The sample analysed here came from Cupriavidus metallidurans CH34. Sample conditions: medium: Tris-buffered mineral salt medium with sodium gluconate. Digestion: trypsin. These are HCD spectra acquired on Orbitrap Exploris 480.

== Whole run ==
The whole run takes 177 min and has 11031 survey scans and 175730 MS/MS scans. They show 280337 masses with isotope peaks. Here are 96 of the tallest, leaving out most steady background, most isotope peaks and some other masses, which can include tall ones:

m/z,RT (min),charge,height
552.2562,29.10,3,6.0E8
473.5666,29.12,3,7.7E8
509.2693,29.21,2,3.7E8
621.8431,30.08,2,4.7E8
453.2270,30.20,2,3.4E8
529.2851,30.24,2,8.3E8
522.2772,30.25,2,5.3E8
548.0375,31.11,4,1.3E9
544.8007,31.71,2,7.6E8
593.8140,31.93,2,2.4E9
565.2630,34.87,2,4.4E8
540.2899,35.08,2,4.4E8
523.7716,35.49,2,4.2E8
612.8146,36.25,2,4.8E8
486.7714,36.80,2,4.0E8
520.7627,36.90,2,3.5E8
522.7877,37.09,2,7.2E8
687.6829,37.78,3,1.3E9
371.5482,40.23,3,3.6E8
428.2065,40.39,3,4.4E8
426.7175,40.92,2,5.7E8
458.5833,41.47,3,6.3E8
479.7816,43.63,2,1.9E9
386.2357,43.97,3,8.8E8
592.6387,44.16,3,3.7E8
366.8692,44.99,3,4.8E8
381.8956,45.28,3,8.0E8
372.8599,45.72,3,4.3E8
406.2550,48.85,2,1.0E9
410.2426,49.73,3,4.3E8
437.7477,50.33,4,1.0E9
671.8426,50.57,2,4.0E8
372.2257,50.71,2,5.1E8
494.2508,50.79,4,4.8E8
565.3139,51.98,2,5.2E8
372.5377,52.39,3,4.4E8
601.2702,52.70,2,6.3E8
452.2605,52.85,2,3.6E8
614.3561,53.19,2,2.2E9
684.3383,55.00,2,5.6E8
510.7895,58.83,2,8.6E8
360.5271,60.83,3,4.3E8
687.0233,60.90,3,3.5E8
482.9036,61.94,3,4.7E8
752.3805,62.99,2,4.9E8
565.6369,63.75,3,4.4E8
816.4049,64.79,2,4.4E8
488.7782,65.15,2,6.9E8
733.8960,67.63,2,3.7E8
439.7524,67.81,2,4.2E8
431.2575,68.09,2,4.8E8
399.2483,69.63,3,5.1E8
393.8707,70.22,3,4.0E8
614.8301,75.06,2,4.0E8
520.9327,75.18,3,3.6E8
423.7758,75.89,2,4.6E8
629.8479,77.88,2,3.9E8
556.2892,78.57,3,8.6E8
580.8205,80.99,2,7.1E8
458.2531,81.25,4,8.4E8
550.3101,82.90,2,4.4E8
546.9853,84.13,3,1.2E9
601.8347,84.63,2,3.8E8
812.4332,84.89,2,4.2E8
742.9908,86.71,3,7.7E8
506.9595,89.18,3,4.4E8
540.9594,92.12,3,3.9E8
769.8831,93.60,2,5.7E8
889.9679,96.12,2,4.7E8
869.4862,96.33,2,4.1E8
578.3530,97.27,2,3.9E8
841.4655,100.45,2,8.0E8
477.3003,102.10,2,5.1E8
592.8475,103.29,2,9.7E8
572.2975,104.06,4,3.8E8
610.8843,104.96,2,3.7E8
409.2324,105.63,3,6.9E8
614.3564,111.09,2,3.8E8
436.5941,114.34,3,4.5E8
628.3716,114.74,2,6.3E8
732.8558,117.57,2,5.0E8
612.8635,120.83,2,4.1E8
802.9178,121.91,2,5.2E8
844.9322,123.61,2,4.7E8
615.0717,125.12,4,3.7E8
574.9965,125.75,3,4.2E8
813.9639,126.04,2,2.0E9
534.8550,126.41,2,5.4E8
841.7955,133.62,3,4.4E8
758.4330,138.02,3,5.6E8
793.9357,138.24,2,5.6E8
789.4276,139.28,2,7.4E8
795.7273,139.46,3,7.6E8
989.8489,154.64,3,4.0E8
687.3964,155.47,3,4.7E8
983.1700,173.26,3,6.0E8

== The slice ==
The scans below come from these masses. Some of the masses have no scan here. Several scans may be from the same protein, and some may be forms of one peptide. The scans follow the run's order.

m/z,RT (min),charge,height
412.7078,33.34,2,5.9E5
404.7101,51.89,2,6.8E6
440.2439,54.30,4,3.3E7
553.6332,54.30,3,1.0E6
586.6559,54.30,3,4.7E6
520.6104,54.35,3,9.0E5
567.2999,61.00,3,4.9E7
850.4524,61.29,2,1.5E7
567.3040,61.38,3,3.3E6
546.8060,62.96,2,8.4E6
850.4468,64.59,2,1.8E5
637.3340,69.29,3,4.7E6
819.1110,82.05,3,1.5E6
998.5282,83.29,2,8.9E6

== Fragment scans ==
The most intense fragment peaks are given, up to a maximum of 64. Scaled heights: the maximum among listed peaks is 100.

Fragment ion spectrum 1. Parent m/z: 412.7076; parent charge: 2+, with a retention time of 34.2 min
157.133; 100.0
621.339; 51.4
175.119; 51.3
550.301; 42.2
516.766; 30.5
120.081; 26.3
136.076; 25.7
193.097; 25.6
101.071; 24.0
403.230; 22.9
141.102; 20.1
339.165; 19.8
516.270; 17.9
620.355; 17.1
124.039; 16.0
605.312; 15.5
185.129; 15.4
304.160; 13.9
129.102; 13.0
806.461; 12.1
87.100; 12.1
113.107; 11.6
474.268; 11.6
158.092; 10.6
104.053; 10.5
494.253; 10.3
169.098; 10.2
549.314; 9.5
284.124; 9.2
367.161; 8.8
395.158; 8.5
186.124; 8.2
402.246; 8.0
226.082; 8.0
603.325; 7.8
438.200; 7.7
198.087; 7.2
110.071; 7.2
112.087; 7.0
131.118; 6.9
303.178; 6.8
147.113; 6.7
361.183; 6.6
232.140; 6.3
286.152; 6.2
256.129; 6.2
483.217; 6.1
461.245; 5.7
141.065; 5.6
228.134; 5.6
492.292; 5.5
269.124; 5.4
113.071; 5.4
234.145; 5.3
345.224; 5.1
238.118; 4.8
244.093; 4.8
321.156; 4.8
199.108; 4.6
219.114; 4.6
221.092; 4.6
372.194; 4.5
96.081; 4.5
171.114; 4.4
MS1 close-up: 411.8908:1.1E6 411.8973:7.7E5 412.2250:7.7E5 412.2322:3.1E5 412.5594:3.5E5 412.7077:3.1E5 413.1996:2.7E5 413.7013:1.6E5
Fragment assignments: y1 +R = 175.119, y2 +G = 232.140, y3 +L = 345.224, y4 +F = 492.292, y5 +Q = 620.355, y1-NH3 = 158.092, y5-NH3 = 603.325, b2-CH4SO = 141.065, b3-CH4SO = 269.124, imm. Q = 101.071, imm. M = 104.053, imm. R-NH3 = 112.087, imm. F = 120.081
Assignment: GM[+15.9949]QFLGR, 0.99

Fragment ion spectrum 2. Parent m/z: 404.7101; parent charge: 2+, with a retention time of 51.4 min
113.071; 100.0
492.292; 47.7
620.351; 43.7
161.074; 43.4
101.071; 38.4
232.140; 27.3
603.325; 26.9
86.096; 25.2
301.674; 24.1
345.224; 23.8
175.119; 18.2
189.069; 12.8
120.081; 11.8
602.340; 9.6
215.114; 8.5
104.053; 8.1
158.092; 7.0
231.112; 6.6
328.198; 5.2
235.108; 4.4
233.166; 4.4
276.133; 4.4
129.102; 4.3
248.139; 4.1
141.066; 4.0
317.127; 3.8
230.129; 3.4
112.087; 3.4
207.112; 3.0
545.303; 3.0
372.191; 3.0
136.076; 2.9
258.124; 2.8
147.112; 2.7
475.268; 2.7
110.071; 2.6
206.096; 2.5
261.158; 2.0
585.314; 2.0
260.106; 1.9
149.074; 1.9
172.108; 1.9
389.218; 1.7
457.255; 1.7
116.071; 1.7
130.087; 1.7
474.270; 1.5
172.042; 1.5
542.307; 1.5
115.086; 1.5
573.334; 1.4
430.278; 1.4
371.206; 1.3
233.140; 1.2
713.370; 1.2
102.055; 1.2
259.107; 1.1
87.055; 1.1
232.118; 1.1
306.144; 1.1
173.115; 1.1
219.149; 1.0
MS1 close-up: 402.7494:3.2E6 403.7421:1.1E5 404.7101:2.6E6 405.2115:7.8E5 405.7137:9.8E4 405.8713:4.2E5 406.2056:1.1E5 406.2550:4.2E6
Compared with scan 1, this peptide measures about 16.00 Da lighter. Shared peaks include that scan's y1, y2, y3, y4 and y5.
Fragment assignments: y1 +R = 175.119, y2 +G = 232.140, y3 +L = 345.224, y4 +F = 492.292, y5 +Q = 620.351, b2 +GM = 189.069, b3 +Q = 317.127, y1-NH3 = 158.092, y2-NH3 = 215.114, y3-NH3 = 328.198, y4-NH3 = 475.268, y5-NH3 = 603.325, a2 = 161.074, internal FL-CO = 233.166, internal QF-CO = 248.139, internal MQ = 260.106, internal FL = 261.158, internal QF = 276.133, internal QFL = 389.218, imm. L/I = 86.096, imm. Q = 101.071, imm. M = 104.053, imm. R-NH3 = 112.087, imm. F = 120.081
Assignment: GMQFLGR, 0.99

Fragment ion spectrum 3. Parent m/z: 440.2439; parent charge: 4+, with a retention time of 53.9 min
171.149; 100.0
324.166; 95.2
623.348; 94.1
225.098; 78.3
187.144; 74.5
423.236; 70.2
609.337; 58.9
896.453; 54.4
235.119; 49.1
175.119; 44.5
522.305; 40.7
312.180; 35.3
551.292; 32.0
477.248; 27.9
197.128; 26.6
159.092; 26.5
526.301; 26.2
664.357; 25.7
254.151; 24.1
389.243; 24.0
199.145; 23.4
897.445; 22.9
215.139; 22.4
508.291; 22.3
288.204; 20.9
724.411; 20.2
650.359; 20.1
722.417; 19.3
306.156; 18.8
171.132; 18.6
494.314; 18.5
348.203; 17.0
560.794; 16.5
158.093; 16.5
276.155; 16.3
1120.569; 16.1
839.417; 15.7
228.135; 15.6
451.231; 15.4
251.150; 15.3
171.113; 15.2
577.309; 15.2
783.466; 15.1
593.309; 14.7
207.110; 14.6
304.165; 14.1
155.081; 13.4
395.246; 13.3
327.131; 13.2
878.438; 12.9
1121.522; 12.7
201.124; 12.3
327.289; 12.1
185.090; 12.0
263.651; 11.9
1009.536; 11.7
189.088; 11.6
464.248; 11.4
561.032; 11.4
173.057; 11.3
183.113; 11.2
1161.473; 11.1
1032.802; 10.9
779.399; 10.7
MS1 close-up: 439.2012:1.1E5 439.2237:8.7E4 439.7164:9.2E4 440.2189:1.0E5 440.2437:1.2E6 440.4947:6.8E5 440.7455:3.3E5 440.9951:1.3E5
Fragment assignments: y2 +EK = 276.155, y3 +L = 389.243, y4 +H = 526.301, y4++ = 263.651, y5 +P = 623.348, y5++ = 312.180, y6 +T = 724.411, y7 +D = 839.417, y8 +G = 896.453, y9 +L = 1009.536, b2 +VV = 199.145, b4 +SH = 423.236, b5 +V = 522.305, y4-H2O = 508.291, y8-H2O = 878.438, y10-NH3 = 1120.569, y10-NH3++ = 560.794, a2 = 171.149, a5 = 494.314, internal VSH-H2O = 306.156, internal VSH = 324.166, internal PHL = 348.203, internal PHLE = 477.248
Assignment: VVSHVVQLGDTPHLEK, 0.99

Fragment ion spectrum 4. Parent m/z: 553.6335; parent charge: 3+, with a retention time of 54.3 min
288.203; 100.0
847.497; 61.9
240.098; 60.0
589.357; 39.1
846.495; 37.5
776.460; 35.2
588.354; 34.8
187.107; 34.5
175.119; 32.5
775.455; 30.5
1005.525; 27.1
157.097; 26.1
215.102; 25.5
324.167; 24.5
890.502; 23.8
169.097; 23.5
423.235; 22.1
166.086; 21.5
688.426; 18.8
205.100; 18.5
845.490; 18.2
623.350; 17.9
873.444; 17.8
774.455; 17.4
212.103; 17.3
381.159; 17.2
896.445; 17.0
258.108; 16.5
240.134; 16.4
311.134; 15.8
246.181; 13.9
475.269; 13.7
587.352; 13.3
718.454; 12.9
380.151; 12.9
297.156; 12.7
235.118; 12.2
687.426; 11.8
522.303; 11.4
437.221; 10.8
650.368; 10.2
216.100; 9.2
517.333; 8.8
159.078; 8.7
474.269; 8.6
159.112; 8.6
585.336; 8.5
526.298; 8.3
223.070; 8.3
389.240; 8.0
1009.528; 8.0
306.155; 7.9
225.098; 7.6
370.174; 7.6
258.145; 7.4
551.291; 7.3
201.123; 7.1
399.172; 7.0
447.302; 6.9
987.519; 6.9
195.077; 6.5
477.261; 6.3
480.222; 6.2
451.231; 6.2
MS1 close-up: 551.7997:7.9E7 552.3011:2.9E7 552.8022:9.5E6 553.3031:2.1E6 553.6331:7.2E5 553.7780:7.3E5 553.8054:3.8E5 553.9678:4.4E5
Relative to scan 3, the neutral mass is about 99.07 Da lighter. The two peak together, so the shorter may have broken off the longer in the ion source. The peaks in common include that scan's y3, y4, y5, y8 and y9. Moved by the same mass: that scan's b4 to 324.167 (b3 here), b5 to 423.235 (b4 here).
Fragment assignments: y3 +LEK = 389.240, y4 +H = 526.298, y5 +P = 623.350, y8 +GDT = 896.445, y9 +L = 1009.528, b2 +VS = 187.107, b3 +H = 324.167, b4 +V = 423.235, b5 +V = 522.303, b6 +Q = 650.368, y2-H2O = 258.145, b2-H2O = 169.097, b3-H2O = 306.155, a2 = 159.112
Assignment: VSHVVQLGDTPHLEK, 0.99

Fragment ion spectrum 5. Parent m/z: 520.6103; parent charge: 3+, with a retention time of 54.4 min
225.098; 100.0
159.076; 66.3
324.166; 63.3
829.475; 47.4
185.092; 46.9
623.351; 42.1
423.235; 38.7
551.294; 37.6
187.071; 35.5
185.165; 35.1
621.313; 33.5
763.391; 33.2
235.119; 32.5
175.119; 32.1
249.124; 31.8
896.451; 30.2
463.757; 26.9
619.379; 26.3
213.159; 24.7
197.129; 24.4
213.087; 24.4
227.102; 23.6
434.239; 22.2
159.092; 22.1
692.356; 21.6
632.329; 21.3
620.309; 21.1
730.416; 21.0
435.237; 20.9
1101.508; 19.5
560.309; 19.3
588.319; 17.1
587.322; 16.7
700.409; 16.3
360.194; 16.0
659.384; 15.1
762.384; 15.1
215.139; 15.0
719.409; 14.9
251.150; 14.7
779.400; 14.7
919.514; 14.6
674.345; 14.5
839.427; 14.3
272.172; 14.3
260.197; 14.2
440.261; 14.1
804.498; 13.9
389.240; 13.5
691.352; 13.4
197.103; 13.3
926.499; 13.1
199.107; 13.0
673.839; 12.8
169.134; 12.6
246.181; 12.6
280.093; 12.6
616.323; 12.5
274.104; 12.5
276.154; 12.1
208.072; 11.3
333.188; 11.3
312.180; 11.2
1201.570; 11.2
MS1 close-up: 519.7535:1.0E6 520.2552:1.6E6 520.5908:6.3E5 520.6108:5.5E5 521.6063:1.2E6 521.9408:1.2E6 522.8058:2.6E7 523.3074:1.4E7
Compared with scan 4, the neutral mass is about 99.07 Da lighter. Recurring here: scan 4's y3, y5 and y8. Shifted by that mass: scan 4's b3 to 225.098 (b2 here), b4 to 324.166 (b3 here), b5 to 423.235 (b4 here), b6 to 551.294 (b5 here).
Fragment assignments: y2 +EK = 276.154, y3 +L = 389.240, y5 +PH = 623.351, y5++ = 312.180, y7 +DT = 839.427, y8 +G = 896.451, b2 +SH = 225.098, b3 +V = 324.166, b4 +V = 423.235, b5 +Q = 551.294, a2 = 197.103, internal GDT = 274.104
Assignment: SHVVQLGDTPHLEK, 0.99

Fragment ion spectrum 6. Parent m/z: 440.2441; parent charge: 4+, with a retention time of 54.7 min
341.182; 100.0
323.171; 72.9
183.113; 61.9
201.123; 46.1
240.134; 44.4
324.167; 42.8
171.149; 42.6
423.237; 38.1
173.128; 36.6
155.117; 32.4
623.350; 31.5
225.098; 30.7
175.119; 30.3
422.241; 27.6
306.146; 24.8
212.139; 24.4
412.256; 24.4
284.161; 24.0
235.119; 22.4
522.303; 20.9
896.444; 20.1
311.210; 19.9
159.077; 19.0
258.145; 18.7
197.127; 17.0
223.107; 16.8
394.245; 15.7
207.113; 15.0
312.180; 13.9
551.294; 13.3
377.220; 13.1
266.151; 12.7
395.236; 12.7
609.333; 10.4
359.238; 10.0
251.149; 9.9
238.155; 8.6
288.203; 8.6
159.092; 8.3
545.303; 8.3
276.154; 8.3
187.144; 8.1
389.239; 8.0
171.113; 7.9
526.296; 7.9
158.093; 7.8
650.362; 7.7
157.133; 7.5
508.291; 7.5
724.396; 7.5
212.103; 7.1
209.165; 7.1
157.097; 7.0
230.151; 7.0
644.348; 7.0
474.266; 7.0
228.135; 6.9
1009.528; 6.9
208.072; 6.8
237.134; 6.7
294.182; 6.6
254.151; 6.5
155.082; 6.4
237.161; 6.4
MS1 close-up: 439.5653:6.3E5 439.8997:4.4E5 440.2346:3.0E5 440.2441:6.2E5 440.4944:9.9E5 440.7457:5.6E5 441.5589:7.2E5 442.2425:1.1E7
Same precursor as scan 3. Shared peaks include that scan's y2, y3, y4, y5, y5++, y6, y8 and y9.
Fragment assignments: y2 +EK = 276.154, y3 +L = 389.239, y4 +H = 526.296, y5 +P = 623.350, y5++ = 312.180, y6 +T = 724.396, y8 +GD = 896.444, y9 +L = 1009.528, b4 = 423.237, b5 +V = 522.303, y2-H2O = 258.145, y4-H2O = 508.291, a2 = 171.149
Assignment: VVSHVVQLGDTPHLEK, 0.99

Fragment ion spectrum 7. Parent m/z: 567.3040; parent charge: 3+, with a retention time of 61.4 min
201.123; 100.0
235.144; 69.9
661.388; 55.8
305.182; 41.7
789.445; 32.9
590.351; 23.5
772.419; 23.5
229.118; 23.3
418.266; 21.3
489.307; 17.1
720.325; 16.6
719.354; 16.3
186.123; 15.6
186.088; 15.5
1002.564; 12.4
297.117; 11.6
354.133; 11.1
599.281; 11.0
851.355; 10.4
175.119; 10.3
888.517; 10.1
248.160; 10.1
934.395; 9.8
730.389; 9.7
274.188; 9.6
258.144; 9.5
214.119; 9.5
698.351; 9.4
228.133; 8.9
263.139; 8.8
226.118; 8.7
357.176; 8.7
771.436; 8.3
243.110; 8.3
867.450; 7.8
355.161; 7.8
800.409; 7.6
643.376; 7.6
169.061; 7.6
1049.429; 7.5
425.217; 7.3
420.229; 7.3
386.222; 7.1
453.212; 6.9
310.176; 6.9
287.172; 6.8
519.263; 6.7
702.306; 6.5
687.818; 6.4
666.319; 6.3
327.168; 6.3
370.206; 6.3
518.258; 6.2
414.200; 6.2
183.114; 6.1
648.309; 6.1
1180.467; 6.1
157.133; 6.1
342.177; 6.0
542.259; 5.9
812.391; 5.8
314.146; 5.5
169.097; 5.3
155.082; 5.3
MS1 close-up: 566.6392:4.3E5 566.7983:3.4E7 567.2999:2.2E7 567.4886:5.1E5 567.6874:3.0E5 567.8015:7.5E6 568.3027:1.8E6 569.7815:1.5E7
Fragment assignments: y2 +TK = 248.160, y3 +G = 305.182, y4 +I = 418.266, y5 +A = 489.307, y6 +T = 590.351, y7 +A = 661.388, y8 +Q = 789.445, y9 +V = 888.517, y10 +N = 1002.564, b2 +DL = 229.118, b3 +Q = 357.176, b4 +G = 414.200, b5 +Q = 542.259, b6 +G = 599.281, b7 +V = 698.351, b8 +N = 812.391, y3-H2O = 287.172, y7-H2O = 643.376, y8-H2O = 771.436, y8-NH3 = 772.419, y8-H2O++ = 386.222, a2 = 201.123, internal QG = 186.088, internal VN-CO = 186.123, internal VN = 214.119, internal VQ = 228.133, internal GQG = 243.110, internal QGQ = 314.146, internal NVQ = 342.177, internal GVNV = 370.206
Assignment: DLQGQGVNVQATAIGTK, 0.99

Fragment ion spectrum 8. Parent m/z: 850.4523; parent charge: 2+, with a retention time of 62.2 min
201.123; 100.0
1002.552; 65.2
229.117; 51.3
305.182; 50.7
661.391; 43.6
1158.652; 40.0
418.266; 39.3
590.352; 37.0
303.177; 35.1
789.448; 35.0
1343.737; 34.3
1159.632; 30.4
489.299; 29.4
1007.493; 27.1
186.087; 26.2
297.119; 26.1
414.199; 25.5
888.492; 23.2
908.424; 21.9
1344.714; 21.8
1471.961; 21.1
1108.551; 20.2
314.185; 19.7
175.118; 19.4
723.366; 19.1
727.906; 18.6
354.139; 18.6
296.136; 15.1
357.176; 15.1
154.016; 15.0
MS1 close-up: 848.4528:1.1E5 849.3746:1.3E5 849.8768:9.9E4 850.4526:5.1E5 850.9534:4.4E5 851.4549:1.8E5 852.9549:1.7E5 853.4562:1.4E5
Same neutral mass as scan 7, in a different charge state. The peaks in common include scan 7's b4, y3, y4, y5, y6, y7, y8 and y10.
Fragment assignments: y3 +GTK = 305.182, y4 +I = 418.266, y5 +A = 489.299, y6 +T = 590.352, y7 +A = 661.391, y8 +Q = 789.448, y10 +NV = 1002.552, y12 +GV = 1158.652, y14 +GQ = 1343.737, b2 +DL = 229.117, b3 +Q = 357.176, b4 +G = 414.199, a2 = 201.123, internal QG = 186.087
Assignment: DLQGQGVNVQATAIGTK, 0.99

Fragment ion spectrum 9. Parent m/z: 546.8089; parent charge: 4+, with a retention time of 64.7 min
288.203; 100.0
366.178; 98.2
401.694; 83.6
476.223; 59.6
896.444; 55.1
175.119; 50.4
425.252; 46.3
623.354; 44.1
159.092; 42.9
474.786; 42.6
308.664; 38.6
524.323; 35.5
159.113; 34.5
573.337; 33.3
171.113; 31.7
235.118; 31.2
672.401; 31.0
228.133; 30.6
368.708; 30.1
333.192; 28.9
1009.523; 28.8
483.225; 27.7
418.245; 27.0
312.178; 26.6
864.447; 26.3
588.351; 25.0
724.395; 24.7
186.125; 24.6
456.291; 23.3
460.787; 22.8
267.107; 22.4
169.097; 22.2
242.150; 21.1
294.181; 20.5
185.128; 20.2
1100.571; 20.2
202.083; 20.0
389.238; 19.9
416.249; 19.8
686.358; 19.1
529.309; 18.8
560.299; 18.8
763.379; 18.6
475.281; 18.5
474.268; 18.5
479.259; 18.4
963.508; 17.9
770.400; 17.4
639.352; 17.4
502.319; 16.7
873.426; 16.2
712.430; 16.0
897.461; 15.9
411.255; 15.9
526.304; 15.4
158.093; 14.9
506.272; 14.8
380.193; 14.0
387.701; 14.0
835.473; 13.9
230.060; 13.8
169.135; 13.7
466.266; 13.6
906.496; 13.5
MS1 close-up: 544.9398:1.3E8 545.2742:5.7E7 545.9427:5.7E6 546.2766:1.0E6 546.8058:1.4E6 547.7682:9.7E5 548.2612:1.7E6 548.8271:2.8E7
Against scan 6, the neutral mass is about 426.26 Da heavier. Shared peaks include that scan's y3, y4, y5, y5++, y6, y8 and y9.
Fragment assignments: y3 +LEK = 389.238, y4 +H = 526.304, y5 +P = 623.354, y5++ = 312.178, y6 +T = 724.395, y8 +GD = 896.444, y9 +L = 1009.523, b2 +IG = 171.113, b3 +A = 242.150, b7 = 712.430, b8++ +H = 425.252, b9++ +V = 474.786, b10++ +V = 524.323, b11++ +Q = 588.351, y10-H2O++ = 560.299, y17-NH3++ = 963.508, b8-H2O++ = 416.249, b9-NH3++ = 466.266, internal HLE = 380.193
Assignment: IGAK[+57.0215]VVSHVVQLGDTPHLEK, 0.60 / IGAKVVSH[+57.0215]VVQLGDTPHLEK, 0.05 / [+57.0215]-IGAKVVSHVVQLGDTPHLEK, 0.05
Too few site-determining ions to place the modification firmly.

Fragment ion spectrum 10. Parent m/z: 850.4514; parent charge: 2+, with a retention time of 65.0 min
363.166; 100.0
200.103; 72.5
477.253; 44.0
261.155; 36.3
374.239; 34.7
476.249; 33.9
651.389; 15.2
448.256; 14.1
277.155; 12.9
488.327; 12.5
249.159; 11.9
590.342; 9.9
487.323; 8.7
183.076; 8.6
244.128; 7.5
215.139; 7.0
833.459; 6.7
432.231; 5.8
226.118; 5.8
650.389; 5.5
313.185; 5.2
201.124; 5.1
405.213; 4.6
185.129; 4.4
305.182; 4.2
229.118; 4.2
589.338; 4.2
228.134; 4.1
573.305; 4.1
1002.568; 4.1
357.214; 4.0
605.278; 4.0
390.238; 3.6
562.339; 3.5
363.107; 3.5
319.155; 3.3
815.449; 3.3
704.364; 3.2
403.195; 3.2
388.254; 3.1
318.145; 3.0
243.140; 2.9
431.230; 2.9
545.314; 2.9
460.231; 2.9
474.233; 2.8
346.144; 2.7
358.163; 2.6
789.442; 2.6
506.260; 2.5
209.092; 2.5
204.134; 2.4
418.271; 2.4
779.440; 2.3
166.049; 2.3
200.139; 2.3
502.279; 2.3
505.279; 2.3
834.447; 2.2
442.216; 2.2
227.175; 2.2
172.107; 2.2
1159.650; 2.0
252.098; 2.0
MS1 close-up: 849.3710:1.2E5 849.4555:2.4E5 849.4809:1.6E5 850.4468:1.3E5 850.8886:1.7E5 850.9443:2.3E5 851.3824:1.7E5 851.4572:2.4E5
Same precursor as scan 8, but 3 min later. The peaks in common include that scan's b2, y3, y4, y6, y8 and y10.
Fragment assignments: y3 +GTK = 305.182, y4 +I = 418.271, y6 +TA = 590.342, y8 +QA = 789.442, y10 +NV = 1002.568, b2 +DL = 229.118, a2 = 201.124
Assignment: DLQGQGVNVQATAIGTK, 0.90

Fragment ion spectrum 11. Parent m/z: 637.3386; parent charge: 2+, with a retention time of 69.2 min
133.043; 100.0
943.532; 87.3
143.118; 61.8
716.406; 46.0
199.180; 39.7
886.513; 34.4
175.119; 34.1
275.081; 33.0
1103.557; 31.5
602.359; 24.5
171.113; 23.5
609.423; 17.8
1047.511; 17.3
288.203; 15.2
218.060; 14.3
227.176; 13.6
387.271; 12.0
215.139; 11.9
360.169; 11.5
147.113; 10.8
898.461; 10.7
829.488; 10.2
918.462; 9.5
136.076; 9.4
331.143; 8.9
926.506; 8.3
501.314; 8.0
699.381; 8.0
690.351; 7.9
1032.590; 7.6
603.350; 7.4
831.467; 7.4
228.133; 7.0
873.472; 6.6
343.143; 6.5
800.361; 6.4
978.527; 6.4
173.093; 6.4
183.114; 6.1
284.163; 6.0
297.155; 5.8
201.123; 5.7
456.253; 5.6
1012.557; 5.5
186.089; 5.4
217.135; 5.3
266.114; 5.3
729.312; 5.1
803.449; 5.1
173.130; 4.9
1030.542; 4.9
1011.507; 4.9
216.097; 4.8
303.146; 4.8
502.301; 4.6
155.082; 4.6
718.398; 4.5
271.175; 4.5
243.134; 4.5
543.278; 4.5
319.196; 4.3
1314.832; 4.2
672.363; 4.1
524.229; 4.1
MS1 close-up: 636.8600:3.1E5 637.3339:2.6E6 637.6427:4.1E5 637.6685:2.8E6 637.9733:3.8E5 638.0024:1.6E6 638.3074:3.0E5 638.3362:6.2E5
Fragment assignments: y1 +R = 175.119, y2 +L = 288.203, y3 +V = 387.271, y4 +N = 501.314, y5 +T = 602.359, y6 +N = 716.406, y7 +L = 829.488, y8 +G = 886.513, y9 +G = 943.532, y10 +C[+57.0215] = 1103.557, b2 +GL = 171.113, b3 +C[+57.0215] = 331.143, y2-NH3 = 271.175, y6-NH3 = 699.381, y9-NH3 = 926.506, y10-H2O++ = 543.278, a2 = 143.118, a3 = 303.146, internal NT = 216.097, internal C[+57.0215]G = 218.060, internal LN = 228.133, internal C[+57.0215]GG = 275.081, imm. C(cam) = 133.043
Assignment: GLC[+57.0215]GGLNTNVLR, 0.99

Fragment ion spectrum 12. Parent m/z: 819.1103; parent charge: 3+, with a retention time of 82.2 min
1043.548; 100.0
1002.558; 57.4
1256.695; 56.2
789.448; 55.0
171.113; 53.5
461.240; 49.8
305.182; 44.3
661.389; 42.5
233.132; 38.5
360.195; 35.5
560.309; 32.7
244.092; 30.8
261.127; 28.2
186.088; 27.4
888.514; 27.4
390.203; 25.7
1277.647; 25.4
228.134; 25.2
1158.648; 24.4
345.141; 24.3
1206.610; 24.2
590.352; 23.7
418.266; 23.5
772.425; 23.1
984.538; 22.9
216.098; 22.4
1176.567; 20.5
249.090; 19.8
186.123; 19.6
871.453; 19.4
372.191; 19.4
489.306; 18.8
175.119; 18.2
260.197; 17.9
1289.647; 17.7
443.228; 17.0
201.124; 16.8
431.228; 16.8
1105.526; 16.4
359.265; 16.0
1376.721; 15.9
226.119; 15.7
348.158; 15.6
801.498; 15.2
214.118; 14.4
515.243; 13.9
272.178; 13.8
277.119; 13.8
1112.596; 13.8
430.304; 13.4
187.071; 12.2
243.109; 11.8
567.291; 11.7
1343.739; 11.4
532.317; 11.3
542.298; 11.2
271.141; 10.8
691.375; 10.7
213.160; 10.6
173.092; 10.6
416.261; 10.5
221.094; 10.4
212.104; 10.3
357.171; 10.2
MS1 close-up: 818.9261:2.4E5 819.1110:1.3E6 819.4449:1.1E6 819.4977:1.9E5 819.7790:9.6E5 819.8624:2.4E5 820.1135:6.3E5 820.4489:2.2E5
Relative to scan 7, the neutral mass is about 755.42 Da heavier. The peaks in common include that scan's y3, y4, y5, y6, y7, y8, y9 and y10. Moved by the same mass: scan 7's b2 to 984.538 (b9 here), b3 to 1112.596 (b10 here).
Fragment assignments: y3 +GTK = 305.182, y4 +I = 418.266, y5 +A = 489.306, y6 +T = 590.352, y7 +A = 661.389, y8 +Q = 789.448, y9 +V = 888.514, y10 +N = 1002.558, y12 +GV = 1158.648, y14 +GQ = 1343.739, b2 +AV = 171.113, b5 +TNE = 515.243, b8 +LKD = 871.453, b9 +L = 984.538, b10 +Q = 1112.596, y4-NH3++ = 201.124, y8-NH3 = 772.425, internal GQG = 243.109, internal GVN = 271.141, internal TNE = 345.141, internal QATA = 372.191
Assignment: AVTNELKDLQGQGVNVQATAIGTK, 0.99

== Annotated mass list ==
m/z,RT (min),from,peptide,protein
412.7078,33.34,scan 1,GM[+15.9949]QFLGR,atpG
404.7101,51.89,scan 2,GMQFLGR,atpG
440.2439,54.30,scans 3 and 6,VVSHVVQLGDTPHLEK,atpG
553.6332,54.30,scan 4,VSHVVQLGDTPHLEK,atpG
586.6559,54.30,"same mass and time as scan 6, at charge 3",VVSHVVQLGDTPHLEK,atpG
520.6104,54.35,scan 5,SHVVQLGDTPHLEK,atpG
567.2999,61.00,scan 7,DLQGQGVNVQATAIGTK,atpG
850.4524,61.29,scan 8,DLQGQGVNVQATAIGTK,atpG
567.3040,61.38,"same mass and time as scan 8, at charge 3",DLQGQGVNVQATAIGTK,atpG
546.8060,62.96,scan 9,IGAK[+57.0215]VVSHVVQLGDTPHLEK (uncertain),"atpG, if the peptide is right"
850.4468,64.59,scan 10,DLQGQGVNVQATAIGTK,atpG
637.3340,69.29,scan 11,GLC[+57.0215]GGLNTNVLR,atpG
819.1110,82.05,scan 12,AVTNELKDLQGQGVNVQATAIGTK,atpG
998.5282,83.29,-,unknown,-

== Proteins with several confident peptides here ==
- Scans 1, 2, 3, 4, 5, 6, 7, 8, 10, 11 and 12: 7 peptides of ATP synthase gamma chain (atpG, Q1LHK9). These scans cover residues 86-128 and 133-148 of its 291 residues. Scan 9 may belong here too.